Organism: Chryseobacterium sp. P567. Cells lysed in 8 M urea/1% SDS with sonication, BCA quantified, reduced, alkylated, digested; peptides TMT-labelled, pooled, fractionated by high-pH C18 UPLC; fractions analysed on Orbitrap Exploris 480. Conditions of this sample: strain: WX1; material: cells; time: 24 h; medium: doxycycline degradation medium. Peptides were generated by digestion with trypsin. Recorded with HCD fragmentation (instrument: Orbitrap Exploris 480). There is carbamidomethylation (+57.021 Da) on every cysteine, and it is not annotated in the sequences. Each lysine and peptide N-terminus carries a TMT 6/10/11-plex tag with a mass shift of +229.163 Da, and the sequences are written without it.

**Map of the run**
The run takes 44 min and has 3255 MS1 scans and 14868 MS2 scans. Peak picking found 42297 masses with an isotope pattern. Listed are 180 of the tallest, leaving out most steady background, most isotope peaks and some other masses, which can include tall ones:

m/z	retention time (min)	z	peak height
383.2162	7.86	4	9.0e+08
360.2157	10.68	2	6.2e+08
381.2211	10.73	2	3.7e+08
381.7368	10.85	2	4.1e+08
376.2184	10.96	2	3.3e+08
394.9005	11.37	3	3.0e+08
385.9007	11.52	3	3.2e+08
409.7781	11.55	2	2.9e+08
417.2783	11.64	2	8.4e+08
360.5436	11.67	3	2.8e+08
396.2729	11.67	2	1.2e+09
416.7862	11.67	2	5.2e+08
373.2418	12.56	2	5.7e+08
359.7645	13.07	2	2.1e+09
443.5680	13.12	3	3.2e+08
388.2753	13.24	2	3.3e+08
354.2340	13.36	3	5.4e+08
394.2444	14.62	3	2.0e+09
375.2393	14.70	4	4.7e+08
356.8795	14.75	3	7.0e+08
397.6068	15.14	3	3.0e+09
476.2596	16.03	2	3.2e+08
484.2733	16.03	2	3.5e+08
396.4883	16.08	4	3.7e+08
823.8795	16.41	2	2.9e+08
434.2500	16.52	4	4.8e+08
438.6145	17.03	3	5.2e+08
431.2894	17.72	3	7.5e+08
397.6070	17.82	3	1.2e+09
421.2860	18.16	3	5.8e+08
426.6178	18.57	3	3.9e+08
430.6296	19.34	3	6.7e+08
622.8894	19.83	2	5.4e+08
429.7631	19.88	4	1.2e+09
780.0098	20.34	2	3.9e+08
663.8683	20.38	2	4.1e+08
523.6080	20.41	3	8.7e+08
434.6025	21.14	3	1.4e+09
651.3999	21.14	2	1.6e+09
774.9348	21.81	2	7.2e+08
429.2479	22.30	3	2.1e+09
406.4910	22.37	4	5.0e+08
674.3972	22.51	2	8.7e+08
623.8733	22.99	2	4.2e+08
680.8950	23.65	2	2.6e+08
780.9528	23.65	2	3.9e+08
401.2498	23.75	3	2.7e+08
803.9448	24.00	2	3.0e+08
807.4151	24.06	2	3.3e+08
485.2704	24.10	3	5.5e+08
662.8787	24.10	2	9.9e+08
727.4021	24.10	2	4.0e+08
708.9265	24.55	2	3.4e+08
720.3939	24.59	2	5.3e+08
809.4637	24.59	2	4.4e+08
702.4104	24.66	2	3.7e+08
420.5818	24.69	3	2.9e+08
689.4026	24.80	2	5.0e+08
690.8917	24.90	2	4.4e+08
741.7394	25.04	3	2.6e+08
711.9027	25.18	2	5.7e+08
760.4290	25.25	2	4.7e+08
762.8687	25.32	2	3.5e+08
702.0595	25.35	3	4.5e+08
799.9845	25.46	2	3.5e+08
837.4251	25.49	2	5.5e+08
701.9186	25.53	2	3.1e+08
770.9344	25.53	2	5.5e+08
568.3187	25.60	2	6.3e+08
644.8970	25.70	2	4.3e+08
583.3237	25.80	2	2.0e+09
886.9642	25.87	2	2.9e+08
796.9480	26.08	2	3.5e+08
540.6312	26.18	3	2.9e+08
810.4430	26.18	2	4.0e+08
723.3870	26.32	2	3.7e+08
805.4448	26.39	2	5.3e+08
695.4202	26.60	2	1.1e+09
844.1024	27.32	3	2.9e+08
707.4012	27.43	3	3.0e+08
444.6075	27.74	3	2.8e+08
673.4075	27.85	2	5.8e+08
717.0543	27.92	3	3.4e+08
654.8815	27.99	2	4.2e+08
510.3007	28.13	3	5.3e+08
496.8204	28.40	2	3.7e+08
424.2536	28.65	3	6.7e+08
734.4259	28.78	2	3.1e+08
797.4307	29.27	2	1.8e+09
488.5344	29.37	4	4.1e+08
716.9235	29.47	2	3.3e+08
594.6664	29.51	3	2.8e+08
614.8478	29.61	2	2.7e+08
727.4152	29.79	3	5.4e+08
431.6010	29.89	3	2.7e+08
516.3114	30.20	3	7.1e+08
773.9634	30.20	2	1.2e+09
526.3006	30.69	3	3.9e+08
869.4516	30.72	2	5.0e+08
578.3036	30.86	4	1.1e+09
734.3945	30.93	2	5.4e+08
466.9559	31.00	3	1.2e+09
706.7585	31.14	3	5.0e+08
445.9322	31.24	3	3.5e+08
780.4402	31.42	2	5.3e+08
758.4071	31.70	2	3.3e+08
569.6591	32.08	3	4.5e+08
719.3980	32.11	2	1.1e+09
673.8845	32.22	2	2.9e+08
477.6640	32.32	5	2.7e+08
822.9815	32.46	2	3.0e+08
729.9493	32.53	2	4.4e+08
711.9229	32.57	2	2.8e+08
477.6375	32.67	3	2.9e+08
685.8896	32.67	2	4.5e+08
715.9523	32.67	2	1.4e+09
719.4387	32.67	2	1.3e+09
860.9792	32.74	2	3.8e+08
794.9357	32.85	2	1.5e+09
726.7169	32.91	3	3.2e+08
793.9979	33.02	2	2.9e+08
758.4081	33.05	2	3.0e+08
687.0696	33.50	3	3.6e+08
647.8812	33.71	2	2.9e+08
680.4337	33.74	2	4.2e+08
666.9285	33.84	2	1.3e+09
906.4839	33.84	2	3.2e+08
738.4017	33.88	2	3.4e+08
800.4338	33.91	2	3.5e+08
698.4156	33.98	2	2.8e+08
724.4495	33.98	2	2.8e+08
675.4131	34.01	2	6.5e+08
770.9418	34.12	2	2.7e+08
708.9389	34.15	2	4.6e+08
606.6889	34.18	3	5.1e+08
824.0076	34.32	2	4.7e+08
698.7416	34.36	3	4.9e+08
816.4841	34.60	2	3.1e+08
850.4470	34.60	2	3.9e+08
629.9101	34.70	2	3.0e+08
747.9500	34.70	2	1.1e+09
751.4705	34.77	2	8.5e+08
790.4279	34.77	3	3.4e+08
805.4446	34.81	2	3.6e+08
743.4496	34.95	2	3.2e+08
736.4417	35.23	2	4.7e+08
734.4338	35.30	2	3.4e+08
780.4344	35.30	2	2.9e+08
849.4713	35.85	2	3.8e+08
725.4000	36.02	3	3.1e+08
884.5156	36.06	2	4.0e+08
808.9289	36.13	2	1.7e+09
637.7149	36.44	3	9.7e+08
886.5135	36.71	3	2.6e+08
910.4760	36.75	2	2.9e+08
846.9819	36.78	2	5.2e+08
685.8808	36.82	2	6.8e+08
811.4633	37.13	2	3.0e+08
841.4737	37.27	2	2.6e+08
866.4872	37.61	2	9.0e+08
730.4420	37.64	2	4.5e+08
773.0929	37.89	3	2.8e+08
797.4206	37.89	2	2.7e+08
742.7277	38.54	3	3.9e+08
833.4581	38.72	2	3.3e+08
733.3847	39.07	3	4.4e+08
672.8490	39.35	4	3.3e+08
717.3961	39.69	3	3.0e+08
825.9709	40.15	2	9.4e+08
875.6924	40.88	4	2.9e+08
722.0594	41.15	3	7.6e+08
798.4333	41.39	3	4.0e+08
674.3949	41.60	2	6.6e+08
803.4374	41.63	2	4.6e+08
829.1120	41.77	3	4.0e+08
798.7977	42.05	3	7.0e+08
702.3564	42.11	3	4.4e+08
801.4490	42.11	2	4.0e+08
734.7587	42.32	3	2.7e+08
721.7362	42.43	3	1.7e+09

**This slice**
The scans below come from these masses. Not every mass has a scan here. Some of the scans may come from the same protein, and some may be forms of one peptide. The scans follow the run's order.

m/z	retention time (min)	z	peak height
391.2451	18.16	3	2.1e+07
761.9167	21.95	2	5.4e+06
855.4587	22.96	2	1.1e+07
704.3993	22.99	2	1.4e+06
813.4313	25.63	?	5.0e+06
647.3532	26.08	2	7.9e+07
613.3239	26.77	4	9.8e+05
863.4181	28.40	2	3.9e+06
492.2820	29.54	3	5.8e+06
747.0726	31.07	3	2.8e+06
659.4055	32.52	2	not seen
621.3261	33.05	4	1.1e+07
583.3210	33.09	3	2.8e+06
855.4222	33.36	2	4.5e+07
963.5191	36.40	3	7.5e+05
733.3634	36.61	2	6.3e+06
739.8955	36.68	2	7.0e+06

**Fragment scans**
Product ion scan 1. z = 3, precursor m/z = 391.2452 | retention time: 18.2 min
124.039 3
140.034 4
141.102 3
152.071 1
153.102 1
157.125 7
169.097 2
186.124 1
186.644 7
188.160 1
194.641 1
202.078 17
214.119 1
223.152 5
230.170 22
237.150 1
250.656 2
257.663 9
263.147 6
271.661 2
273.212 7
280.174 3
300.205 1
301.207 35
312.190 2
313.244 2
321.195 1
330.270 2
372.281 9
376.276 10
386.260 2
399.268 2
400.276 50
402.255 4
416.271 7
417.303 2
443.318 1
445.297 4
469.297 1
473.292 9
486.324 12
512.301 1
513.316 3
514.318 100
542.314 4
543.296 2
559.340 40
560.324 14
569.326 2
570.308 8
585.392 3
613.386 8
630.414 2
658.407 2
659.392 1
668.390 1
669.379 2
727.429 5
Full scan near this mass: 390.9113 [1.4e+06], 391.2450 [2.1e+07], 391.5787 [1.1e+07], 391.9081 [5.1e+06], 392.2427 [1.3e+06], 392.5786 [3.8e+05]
Proposed peptide: AVNVNS[Dehydrated]K (0.90)
Protein: Citrate synthase (EG352_17360, A0A1Z3W7E1, Chryseobacterium indologenes)
Ion assignments:
  186.124 internal VN-CO
  214.119 internal VN
  223.152 y2²⁺
  230.170 cleaved tag
  271.661 y3-NH3²⁺
  273.212 a1
  280.174 y3²⁺
  301.207 b1
  321.195 y4-NH3²⁺
  372.281 a2
  376.276 y1
  400.276 b2
  445.297 y2
  486.324 a3
  514.318 b3
  542.314 y3-NH3
  559.340 y3
  585.392 a4
  613.386 b4
  658.407 y4
  727.429 b5

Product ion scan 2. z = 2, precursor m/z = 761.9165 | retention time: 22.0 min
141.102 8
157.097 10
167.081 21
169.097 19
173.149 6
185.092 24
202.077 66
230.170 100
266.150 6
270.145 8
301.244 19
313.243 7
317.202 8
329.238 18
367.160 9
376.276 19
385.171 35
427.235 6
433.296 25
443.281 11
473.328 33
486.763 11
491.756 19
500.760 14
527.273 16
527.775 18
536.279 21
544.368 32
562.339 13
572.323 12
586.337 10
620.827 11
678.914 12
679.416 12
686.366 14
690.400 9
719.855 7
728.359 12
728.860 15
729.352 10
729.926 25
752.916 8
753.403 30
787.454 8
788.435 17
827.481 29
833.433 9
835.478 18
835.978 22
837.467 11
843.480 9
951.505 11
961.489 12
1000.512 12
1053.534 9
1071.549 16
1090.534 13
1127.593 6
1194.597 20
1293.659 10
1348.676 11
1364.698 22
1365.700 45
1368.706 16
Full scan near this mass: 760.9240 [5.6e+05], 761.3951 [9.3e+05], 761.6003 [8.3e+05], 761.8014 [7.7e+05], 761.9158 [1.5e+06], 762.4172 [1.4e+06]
Proposed peptide: VNENFQEGK (0.99)
Protein: Gliding motility protein (EU348_12760, A0A411DNX1, Chryseobacterium indologenes)
Ion assignments:
  230.170 cleaved tag
  301.244 a1
  329.238 b1
  376.276 y1
  433.296 y2
  443.281 b2
  562.339 y3
  572.323 b3
  686.366 b4
  690.400 y4
  752.916 parent-H2O²⁺
  753.403 parent-NH3²⁺
  833.433 b5
  837.467 y5
  951.505 y6
  961.489 b6
  1090.534 b7
  1194.597 y8

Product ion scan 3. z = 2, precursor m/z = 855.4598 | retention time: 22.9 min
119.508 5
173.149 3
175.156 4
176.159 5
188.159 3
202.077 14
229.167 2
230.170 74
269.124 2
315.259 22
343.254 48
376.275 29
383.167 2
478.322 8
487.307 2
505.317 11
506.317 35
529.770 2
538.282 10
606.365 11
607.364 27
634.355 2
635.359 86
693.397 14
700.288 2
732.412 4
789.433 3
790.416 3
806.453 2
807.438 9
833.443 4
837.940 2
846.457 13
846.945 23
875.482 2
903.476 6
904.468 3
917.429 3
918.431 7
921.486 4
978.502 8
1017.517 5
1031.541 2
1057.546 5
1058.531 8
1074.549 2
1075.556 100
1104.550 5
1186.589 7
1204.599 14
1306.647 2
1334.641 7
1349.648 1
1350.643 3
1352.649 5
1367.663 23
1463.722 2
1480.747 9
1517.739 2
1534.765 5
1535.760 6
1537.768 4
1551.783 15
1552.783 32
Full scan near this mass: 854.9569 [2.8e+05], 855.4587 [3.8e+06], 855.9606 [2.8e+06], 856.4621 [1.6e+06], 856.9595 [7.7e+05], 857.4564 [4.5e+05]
Proposed peptide: LYEPGNNSTEK (0.99)
Protein: Replication-associated recombination protein A (EU348_09250, A0A411DLZ3, Chryseobacterium indologenes)
Ion assignments:
  230.170 cleaved tag
  269.124 internal PGN
  315.259 a1
  343.254 b1
  376.275 y1
  383.167 internal PGNN
  478.322 a2
  487.307 y2-H2O
  505.317 y2
  506.317 b2
  529.770 y8-NH3²⁺
  538.282 y8²⁺
  606.365 y3
  607.364 a3
  635.359 b3
  693.397 y4
  732.412 b4
  789.433 b5
  790.416 y5-NH3
  807.438 y5
  846.457 parent-H2O²⁺
  846.945 parent-NH3²⁺
  875.482 a6
  903.476 b6
  921.486 y6
  978.502 y7
  1017.517 b7
  1057.546 y8-H2O
  1058.531 y8-NH3
  1075.556 y8
  1104.550 b8
  1186.589 y9-H2O
  1204.599 y9
  1306.647 a10
  1334.641 b10
  1349.648 y10-H2O
  1350.643 y10-NH3
  1367.663 y10

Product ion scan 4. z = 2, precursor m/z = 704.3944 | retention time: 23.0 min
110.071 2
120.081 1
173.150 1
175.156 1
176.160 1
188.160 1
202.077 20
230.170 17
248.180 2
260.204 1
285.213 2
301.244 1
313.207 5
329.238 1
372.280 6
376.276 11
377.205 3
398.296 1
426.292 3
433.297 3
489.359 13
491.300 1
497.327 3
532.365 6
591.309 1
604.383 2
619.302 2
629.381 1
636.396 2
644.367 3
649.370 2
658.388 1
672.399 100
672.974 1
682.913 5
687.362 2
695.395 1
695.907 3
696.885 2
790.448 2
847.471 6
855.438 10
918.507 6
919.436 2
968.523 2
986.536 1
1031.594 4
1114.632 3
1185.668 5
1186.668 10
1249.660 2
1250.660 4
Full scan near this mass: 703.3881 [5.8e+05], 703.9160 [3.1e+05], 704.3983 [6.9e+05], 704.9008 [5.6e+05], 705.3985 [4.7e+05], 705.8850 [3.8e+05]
Proposed peptide: M[Oxidation]IAGGEDIK (0.90)
Protein: Replication-associated recombination protein A (EU348_09250, A0A411DLZ3, Chryseobacterium indologenes)
Ion assignments:
  230.170 cleaved tag
  376.276 y1
  377.205 b1
  426.292 b2-CH4SO
  489.359 y2
  497.327 b3-CH4SO
  604.383 y3
  672.399 parent-CH4SO²⁺
  695.395 parent-H2O²⁺
  790.448 y5
  847.471 y6
  855.438 b7-CH4SO
  918.507 y7
  919.436 b7
  968.523 b8-CH4SO
  1031.594 y8

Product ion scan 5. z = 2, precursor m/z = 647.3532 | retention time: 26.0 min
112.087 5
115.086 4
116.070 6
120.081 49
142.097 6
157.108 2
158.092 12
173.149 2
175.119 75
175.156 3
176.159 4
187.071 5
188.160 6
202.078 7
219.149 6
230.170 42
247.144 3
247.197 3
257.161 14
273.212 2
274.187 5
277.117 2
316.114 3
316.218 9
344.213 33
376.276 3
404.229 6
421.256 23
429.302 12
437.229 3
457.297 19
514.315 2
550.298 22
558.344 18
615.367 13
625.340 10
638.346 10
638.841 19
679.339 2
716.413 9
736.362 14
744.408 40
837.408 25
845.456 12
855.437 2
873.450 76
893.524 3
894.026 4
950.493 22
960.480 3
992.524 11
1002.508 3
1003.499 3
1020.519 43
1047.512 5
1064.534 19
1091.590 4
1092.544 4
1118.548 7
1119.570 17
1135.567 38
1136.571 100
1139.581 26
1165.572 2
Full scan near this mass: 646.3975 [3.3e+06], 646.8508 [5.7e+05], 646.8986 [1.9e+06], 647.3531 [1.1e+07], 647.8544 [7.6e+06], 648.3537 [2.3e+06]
Proposed peptide: NLTGEEFVR (0.99)
Protein: Riboflavin biosynthesis protein (EU348_11325, A0A411DMY9, Chryseobacterium indologenes)
Ion assignments:
  112.087 immonium R-NH3
  120.081 immonium F
  157.108 y1-H2O
  158.092 y1-NH3
  175.119 y1
  187.071 internal GE
  219.149 internal FV-CO
  230.170 cleaved tag
  247.144 internal FV
  257.161 y2-NH3
  274.187 y2
  277.117 internal EF
  316.114 internal GEE
  316.218 a1
  344.213 b1
  404.229 y3-NH3
  421.256 y3
  429.302 a2
  457.297 b2
  550.298 y4
  558.344 b3
  615.367 b4
  638.346 parent-H2O²⁺
  638.841 parent-NH3²⁺
  679.339 y5
  716.413 a5
  736.362 y6
  744.408 b5
  837.408 y7
  845.456 a6
  855.437 b6-H2O
  873.450 b6
  950.493 y8
  992.524 a7
  1002.508 b7-H2O
  1003.499 b7-NH3
  1020.519 b7

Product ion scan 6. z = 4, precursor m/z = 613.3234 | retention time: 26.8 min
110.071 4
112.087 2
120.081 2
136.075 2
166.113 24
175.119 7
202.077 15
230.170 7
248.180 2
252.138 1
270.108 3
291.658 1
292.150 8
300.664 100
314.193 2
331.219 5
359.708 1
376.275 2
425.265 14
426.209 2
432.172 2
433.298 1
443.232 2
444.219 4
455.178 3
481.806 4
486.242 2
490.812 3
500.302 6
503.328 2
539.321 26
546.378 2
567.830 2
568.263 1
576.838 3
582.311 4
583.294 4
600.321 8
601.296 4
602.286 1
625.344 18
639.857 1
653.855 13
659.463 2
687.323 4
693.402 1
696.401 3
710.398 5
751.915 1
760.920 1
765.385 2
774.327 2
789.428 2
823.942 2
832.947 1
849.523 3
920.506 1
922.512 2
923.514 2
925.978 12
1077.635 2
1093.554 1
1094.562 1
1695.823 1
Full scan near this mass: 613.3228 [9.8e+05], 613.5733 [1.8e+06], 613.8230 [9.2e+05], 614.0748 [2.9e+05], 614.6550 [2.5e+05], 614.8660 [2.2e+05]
Proposed peptide: FKDLN[Deamidated]GN[Deamidated]GITGSADPGDRR (0.99)
Protein: SusC/RagA family TonB-linked outer membrane protein (EU348_03050, A0A411DIJ2, Chryseobacterium indologenes)
Ion assignments:
  112.087 immonium R-NH3
  120.081 immonium F
  166.113 y2²⁺
  175.119 y1
  230.170 cleaved tag
  252.138 y4²⁺
  270.108 internal DPG
  291.658 y5-H2O²⁺
  292.150 y5-NH3²⁺
  300.664 y5²⁺
  314.193 y2-NH3
  331.219 y2
  425.265 b3²⁺
  426.209 internal PGDR
  481.806 b4²⁺
  486.242 y4-NH3
  539.321 b5²⁺
  567.830 b6²⁺
  582.311 y5-H2O
  583.294 y5-NH3
  600.321 y5
  601.296 y12²⁺
  625.344 b7²⁺
  653.855 b8²⁺
  687.323 y14²⁺
  710.398 b9²⁺
  751.915 b10-H2O²⁺
  760.920 b10²⁺
  789.428 b11²⁺
  823.942 b12-H2O²⁺
  832.947 b12²⁺
  849.523 b3
  925.978 b14²⁺
  1077.635 b5

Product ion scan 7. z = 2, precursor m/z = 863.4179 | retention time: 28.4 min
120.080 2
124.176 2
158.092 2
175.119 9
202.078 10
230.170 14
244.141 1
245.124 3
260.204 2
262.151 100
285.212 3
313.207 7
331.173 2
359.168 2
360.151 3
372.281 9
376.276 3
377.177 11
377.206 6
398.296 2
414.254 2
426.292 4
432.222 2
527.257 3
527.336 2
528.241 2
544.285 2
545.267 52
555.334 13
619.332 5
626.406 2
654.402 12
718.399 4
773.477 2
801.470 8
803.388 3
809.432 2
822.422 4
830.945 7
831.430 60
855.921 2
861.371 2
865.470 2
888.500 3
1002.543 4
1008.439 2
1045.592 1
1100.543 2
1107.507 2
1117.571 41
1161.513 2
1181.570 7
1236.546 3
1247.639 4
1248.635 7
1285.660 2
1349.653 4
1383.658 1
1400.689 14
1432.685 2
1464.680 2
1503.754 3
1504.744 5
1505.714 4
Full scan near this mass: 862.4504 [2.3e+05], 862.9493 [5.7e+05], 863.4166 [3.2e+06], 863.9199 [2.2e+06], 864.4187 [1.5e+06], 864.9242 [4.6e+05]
Proposed peptide: M[Oxidation]IEVFSNDPAN[Deamidated]SR (0.99)
Protein: a variant or close relative of DUF1573 domain-containing protein (EU348_05225, A0A411DJT0, Chryseobacterium indologenes)
Ion assignments:
  120.080 immonium F
  158.092 y1-NH3
  175.119 y1
  230.170 cleaved tag
  244.141 y2-H2O
  245.124 y2-NH3
  262.151 y2
  359.168 y3-H2O
  360.151 y3-NH3
  377.177 y3
  377.206 b1
  426.292 b2-CH4SO
  527.257 y5-H2O
  528.241 y5-NH3
  545.267 y5
  555.334 b3-CH4SO
  619.332 b3
  654.402 b4-CH4SO
  718.399 b4
  801.470 b5-CH4SO
  861.371 y8
  865.470 b5
  888.500 b6-CH4SO
  1002.543 b7-CH4SO
  1008.439 y9
  1107.507 y10
  1117.571 b8-CH4SO
  1181.570 b8
  1236.546 y11
  1285.660 b10-CH4SO
  1349.653 b10
  1400.689 b11-CH4SO
  1464.680 b11

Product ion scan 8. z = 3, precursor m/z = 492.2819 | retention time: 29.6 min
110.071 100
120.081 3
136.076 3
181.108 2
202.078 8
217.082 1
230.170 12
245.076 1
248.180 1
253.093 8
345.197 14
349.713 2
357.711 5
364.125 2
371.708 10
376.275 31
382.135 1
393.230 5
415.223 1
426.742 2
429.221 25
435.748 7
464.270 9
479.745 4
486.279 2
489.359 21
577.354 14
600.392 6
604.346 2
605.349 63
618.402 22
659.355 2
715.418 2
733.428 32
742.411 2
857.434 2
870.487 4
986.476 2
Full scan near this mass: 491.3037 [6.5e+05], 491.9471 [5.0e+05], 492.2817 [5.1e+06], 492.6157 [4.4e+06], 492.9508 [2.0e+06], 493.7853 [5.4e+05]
Proposed peptide: DFLHDEIK (0.99)
Protein: Riboflavin biosynthesis protein (EU348_11325, A0A411DMY9, Chryseobacterium indologenes)
Ion assignments:
  110.071 immonium H
  120.081 immonium F
  217.082 internal DE-CO
  230.170 cleaved tag
  245.076 internal DE
  253.093 internal HD
  345.197 b1
  364.125 internal HDE-H2O
  371.708 b4²⁺
  376.275 y1
  382.135 internal HDE
  426.742 y5-H2O²⁺
  429.221 b5²⁺
  435.748 y5²⁺
  464.270 a2
  486.279 parent-H2O³⁺
  489.359 y2
  577.354 a3
  600.392 y3-H2O
  605.349 b3
  618.402 y3
  715.418 y4-H2O
  733.428 y4
  742.411 b4
  857.434 b5
  870.487 y5
  986.476 b6

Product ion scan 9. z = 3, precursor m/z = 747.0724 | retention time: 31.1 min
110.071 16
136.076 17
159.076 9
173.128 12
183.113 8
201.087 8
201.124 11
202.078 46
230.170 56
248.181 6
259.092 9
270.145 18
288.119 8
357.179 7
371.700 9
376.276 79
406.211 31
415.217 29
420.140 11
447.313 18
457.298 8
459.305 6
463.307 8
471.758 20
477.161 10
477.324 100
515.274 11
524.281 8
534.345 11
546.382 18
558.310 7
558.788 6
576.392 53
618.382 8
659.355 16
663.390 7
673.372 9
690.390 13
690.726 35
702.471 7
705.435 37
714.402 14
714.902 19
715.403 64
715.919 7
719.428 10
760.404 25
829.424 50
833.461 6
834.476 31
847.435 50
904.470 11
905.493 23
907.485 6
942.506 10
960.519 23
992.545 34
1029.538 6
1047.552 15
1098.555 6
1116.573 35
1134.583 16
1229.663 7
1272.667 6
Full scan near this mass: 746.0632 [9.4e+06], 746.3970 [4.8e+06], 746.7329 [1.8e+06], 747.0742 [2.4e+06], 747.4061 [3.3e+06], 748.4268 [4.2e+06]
Proposed peptide: VDNTTSISSISAEEVTK (0.99)
Protein: SusC/RagA family TonB-linked outer membrane protein (EU348_03050, A0A411DIJ2, Chryseobacterium indologenes)
Ion assignments:
  159.076 internal SA
  173.128 internal SI-CO
  183.113 internal SI-H2O
  201.087 internal AE
  201.124 internal SI
  230.170 cleaved tag
  259.092 internal EE
  288.119 internal SAE
  376.276 y1
  477.324 y2
  558.310 b3
  576.392 y3
  659.355 b4
  705.435 y4
  760.404 b5
  829.424 b6-H2O
  834.476 y5
  847.435 b6
  942.506 b7-H2O
  960.519 b7
  992.545 y7
  1029.538 b8-H2O
  1047.552 b8
  1116.573 b9-H2O
  1134.583 b9
  1229.663 b10-H2O

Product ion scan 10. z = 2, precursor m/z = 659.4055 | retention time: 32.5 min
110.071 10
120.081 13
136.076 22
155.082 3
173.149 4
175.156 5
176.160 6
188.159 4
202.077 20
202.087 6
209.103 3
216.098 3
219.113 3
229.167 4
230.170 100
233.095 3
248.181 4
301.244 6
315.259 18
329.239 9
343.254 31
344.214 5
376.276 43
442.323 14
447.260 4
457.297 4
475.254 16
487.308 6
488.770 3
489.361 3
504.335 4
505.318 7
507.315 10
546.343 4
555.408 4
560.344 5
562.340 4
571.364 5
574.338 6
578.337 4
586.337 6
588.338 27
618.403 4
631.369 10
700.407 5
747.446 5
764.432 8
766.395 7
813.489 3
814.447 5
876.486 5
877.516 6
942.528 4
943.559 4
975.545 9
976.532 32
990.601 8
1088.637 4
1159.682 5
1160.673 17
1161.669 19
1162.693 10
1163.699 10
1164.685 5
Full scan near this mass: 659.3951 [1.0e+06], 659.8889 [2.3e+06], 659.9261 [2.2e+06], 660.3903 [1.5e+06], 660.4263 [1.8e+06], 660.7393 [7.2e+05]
Proposed peptide: LVEELEK (0.80) / VLEELEK (0.05)
Protein: Dicarboxylate/amino acid:cation symporter (EG352_10095, A0A1Z3W4E0, Chryseobacterium indologenes), if the peptide is right
Ion assignments for the first candidate:
  230.170 cleaved tag
  315.259 a1
  343.254 b1
  376.276 y1
  442.323 b2
  487.308 y2-H2O
  505.318 y2
  571.364 b3
  618.403 y3
  700.407 b4
  747.446 y4
  813.489 b5
  876.486 y5
  942.528 b6

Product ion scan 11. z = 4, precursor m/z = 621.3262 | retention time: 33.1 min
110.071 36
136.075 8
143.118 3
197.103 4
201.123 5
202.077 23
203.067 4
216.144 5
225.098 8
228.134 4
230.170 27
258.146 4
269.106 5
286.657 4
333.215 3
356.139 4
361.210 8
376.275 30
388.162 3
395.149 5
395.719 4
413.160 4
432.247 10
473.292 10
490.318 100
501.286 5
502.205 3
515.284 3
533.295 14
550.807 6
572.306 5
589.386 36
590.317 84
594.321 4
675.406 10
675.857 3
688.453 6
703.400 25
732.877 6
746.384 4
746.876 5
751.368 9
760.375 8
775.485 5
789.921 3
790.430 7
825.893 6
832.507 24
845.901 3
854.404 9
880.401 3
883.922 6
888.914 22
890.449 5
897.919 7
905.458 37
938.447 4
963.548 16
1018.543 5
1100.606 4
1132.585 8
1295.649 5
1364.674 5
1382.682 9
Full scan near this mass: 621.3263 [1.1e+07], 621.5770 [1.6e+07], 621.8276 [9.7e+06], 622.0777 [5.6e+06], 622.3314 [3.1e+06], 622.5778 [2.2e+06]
Proposed peptide: MATGISDLNYSHMGSVVNK (0.99)
Protein: SusC/RagA family TonB-linked outer membrane protein (EU348_03050, A0A411DIJ2, Chryseobacterium indologenes)
Ion assignments:
  110.071 immonium H
  136.075 immonium Y
  197.103 internal SH-CO
  201.123 internal IS
  203.067 internal SD
  225.098 internal SH
  228.134 internal LN
  230.170 cleaved tag
  258.146 internal GIS
  269.106 internal HM
  333.215 a1
  356.139 internal SHM
  361.210 b1
  376.275 y1
  388.162 internal YSH
  413.160 internal SHMG
  432.247 b2
  473.292 y2-NH3
  490.318 y2
  502.205 internal NYSH
  515.284 b3-H2O
  533.295 b3
  550.807 y8²⁺
  572.306 b4-H2O
  589.386 y3
  590.317 b4
  594.321 y9²⁺
  675.406 a5
  675.857 y10²⁺
  688.453 y4
  703.400 b5
  732.877 y11²⁺
  751.368 b12-H2O²⁺
  760.375 b12²⁺
  775.485 y5
  790.430 b6
  825.893 b13²⁺
  832.507 y6
  854.404 b14²⁺
  888.914 b15-H2O²⁺
  890.449 y14²⁺
  897.919 b15²⁺
  905.458 b7
  938.447 b16-H2O²⁺
  963.548 y7
  1018.543 b8
  1100.606 y8
  1132.585 b9
  1295.649 b10
  1364.674 b11-H2O
  1382.682 b11

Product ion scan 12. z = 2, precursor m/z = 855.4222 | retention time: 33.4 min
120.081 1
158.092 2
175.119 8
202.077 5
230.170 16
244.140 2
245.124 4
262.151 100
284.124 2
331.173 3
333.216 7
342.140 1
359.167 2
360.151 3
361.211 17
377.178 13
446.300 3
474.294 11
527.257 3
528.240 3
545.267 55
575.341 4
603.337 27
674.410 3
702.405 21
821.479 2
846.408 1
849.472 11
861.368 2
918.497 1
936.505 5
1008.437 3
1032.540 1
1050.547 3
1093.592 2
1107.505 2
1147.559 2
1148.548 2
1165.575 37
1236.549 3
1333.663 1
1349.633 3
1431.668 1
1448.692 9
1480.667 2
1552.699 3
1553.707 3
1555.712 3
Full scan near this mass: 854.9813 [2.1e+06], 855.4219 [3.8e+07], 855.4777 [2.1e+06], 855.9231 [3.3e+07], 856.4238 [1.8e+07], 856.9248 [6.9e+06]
Relative to scan 7, this peptide measures about 15.99 Da lighter. Shared peaks include scan 7's y1, y2, y3, y5, y8, y9, y10 and y11. Moved by the same mass: scan 7's b1 to 361.211, b3 to 603.337, b4 to 702.405, b5 to 849.472, b8 to 1165.575.
Proposed peptide: MIEVFSNDPAN[Deamidated]SR (0.99)
Protein: a variant or close relative of DUF1573 domain-containing protein (EU348_05225, A0A411DJT0, Chryseobacterium indologenes)
Ion assignments:
  120.081 immonium F
  158.092 y1-NH3
  175.119 y1
  230.170 cleaved tag
  244.140 y2-H2O
  245.124 y2-NH3
  262.151 y2
  284.124 internal DPA
  333.216 a1
  359.167 y3-H2O
  360.151 y3-NH3
  361.211 b1
  377.178 y3
  446.300 a2
  474.294 b2
  527.257 y5-H2O
  528.240 y5-NH3
  545.267 y5
  575.341 a3
  603.337 b3
  674.410 a4
  702.405 b4
  821.479 a5
  846.408 parent-H2O²⁺
  849.472 b5
  861.368 y8
  918.497 b6-H2O
  936.505 b6
  1008.437 y9
  1032.540 b7-H2O
  1050.547 b7
  1107.505 y10
  1147.559 b8-H2O
  1148.548 b8-NH3
  1165.575 b8
  1236.549 y11
  1333.663 b10
  1349.633 y12
  1431.668 b11-NH3
  1448.692 b11

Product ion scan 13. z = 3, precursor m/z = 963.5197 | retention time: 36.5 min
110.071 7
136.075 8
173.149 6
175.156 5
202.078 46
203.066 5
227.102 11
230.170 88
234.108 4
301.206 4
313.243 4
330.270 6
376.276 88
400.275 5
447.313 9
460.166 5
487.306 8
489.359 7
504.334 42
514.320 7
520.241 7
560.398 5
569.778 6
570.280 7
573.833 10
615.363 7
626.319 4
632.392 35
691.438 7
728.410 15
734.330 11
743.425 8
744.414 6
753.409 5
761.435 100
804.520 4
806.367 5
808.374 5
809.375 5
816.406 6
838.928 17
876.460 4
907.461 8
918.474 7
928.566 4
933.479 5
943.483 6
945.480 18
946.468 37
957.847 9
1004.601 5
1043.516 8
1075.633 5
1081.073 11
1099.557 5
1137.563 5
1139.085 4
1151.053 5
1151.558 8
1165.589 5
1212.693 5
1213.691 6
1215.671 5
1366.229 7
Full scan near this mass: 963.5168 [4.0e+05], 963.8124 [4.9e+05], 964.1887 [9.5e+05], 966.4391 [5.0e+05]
Against scan 1, this peptide measures about 1716.82 Da heavier. Shared peaks include that scan's b1, b2, b3 and y1.
Proposed peptide: AVNVN[Deamidated]SKEEMDHAAELMIAK (0.95)
Protein: Citrate synthase (EG352_17360, A0A1Z3W7E1, Chryseobacterium indologenes)
Ion assignments:
  110.071 immonium H
  230.170 cleaved tag
  301.206 b1
  376.276 y1
  400.275 b2
  447.313 y2
  514.320 b3
  560.398 y3
  691.438 y4
  728.410 b5
  804.520 y5
  838.928 b11²⁺
  907.461 b12²⁺
  957.847 parent-NH3³⁺
  1004.601 y7
  1075.633 y8
  1081.073 y15²⁺
  1099.557 b16²⁺
  1212.693 y9
  1213.691 y9 13C

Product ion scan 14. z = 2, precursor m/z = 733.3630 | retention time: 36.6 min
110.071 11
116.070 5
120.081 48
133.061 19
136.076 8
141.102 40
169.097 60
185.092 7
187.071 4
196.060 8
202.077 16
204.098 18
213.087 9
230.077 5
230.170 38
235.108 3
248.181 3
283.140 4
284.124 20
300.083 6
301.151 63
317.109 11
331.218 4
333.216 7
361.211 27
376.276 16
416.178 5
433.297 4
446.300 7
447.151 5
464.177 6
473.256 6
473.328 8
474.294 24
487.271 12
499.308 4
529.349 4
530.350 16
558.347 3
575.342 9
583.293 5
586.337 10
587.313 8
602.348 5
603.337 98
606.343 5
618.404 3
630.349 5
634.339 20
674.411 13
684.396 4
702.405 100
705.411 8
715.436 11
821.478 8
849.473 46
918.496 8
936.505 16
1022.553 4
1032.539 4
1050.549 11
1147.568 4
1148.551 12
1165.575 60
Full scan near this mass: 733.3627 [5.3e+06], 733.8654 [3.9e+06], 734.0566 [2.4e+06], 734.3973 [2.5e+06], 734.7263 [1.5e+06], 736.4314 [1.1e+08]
Against scan 12, the neutral mass is about 244.12 Da lighter. Recurring here: scan 12's b1, b2, b3, b4, b5, b6, b7 and b8. Shifted by that mass: that scan's y3 to 133.061 (y1 here), y5 to 301.151 (y3 here).
Proposed peptide: MIEVFSNDPAN (0.99)
Protein: DUF1573 domain-containing protein (EU348_05225, A0A411DJT0, Chryseobacterium indologenes)
Ion assignments:
  120.081 immonium F
  133.061 y1
  141.102 internal PA-CO
  169.097 internal PA
  185.092 internal DP-CO
  187.071 y2-NH3
  204.098 y2
  213.087 internal DP
  230.077 internal ND
  230.170 cleaved tag
  235.108 internal FS
  283.140 y3-H2O
  284.124 y3-NH3
  301.151 y3
  317.109 internal SND
  333.216 a1
  361.211 b1
  416.178 y4
  446.300 a2
  464.177 internal FSND
  474.294 b2
  575.342 a3
  603.337 b3
  674.411 a4
  684.396 b4-H2O
  702.405 b4
  821.478 a5
  849.473 b5
  918.496 b6-H2O
  936.505 b6
  1022.553 a7
  1032.539 b7-H2O
  1050.549 b7
  1147.568 b8-H2O
  1148.551 b8-NH3
  1165.575 b8

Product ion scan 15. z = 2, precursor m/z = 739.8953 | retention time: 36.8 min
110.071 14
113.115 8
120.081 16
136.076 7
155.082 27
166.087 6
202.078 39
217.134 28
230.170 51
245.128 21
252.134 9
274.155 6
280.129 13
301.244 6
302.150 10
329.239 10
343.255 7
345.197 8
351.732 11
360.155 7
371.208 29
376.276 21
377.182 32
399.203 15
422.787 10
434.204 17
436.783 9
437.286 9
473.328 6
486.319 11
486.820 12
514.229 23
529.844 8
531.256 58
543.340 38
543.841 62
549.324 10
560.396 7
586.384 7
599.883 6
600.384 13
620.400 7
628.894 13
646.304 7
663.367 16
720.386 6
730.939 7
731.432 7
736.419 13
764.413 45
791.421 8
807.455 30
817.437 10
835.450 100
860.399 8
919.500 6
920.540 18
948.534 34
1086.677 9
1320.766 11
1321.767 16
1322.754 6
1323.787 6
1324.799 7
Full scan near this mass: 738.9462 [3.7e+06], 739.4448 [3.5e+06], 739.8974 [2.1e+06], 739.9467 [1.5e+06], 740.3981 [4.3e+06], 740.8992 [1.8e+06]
Proposed peptide: VGYNTAIPGPFN (0.99)
Protein: DUF1573 domain-containing protein (EU348_05225, A0A411DJT0, Chryseobacterium indologenes)
Ion assignments:
  120.081 immonium F
  136.076 immonium Y
  230.170 cleaved tag
  252.134 internal PGP
  280.129 y2
  301.244 a1
  302.150 internal GPF
  329.239 b1
  360.155 y3-NH3
  377.182 y3
  399.203 internal PGPF
  434.204 y4
  514.229 y5-NH3
  531.256 y5
  549.324 b3
  663.367 b4
  736.419 a5
  764.413 b5
  807.455 a6
  817.437 b6-H2O
  835.450 b6
  920.540 a7
  948.534 b7

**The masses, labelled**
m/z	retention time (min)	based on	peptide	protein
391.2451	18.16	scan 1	AVNVNS[Dehydrated]K	Citrate synthase (A0A1Z3W7E1)
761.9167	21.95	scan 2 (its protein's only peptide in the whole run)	VNENFQEGK	Gliding motility protein (A0A411DNX1) (rests on one peptide)
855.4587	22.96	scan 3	LYEPGNNSTEK	Replication-associated recombination protein A (A0A411DLZ3)
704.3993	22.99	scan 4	M[Oxidation]IAGGEDIK	Replication-associated recombination protein A (A0A411DLZ3)
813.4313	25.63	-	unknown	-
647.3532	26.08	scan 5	NLTGEEFVR	Riboflavin biosynthesis protein (A0A411DMY9)
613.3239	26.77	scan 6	FKDLN[Deamidated]GN[Deamidated]GITGSADPGDRR	SusC/RagA family TonB-linked outer membrane protein (A0A411DIJ2)
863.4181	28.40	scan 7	M[Oxidation]IEVFSNDPAN[Deamidated]SR	a variant or close relative of DUF1573 domain-containing protein (A0A411DJT0)
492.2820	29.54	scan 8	DFLHDEIK	Riboflavin biosynthesis protein (A0A411DMY9)
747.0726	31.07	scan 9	VDNTTSISSISAEEVTK	SusC/RagA family TonB-linked outer membrane protein (A0A411DIJ2)
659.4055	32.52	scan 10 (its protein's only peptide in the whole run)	LVEELEK (uncertain)	Dicarboxylate/amino acid:cation symporter (A0A1Z3W4E0), if the peptide is right (rests on one peptide)
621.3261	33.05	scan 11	MATGISDLNYSHMGSVVNK	SusC/RagA family TonB-linked outer membrane protein (A0A411DIJ2)
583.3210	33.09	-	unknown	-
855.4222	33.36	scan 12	MIEVFSNDPAN[Deamidated]SR	a variant or close relative of DUF1573 domain-containing protein (A0A411DJT0)
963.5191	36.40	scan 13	AVNVN[Deamidated]SKEEMDHAAELMIAK	Citrate synthase (A0A1Z3W7E1)
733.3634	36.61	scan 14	MIEVFSNDPAN	DUF1573 domain-containing protein (A0A411DJT0)
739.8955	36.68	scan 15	VGYNTAIPGPFN	DUF1573 domain-containing protein (A0A411DJT0)

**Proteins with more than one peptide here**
- Scans 1 and 13: 2 peptides of Citrate synthase (EG352_17360, A0A1Z3W7E1, Chryseobacterium indologenes). These scans cover residues 149-168 of its 428 residues.
- Scans 3 and 4: 2 peptides of Replication-associated recombination protein A (EU348_09250, A0A411DLZ3, Chryseobacterium indologenes). These scans cover residues 268-276 and 401-411 of its 425 residues.
- Scans 5 and 8: 2 peptides of Riboflavin biosynthesis protein (EU348_11325, A0A411DMY9, Chryseobacterium indologenes). These scans cover residues 99-107 and 276-283 of its 306 residues.
- Scans 6, 9 and 11: 3 peptides of SusC/RagA family TonB-linked outer membrane protein (EU348_03050, A0A411DIJ2, Chryseobacterium indologenes). These scans cover residues 49-65, 657-675 and 760-778 of its 949 residues.
- Scans 7, 12, 14 and 15: 3 peptides of DUF1573 domain-containing protein (EU348_05225, A0A411DJT0, Chryseobacterium indologenes) or of its close relatives.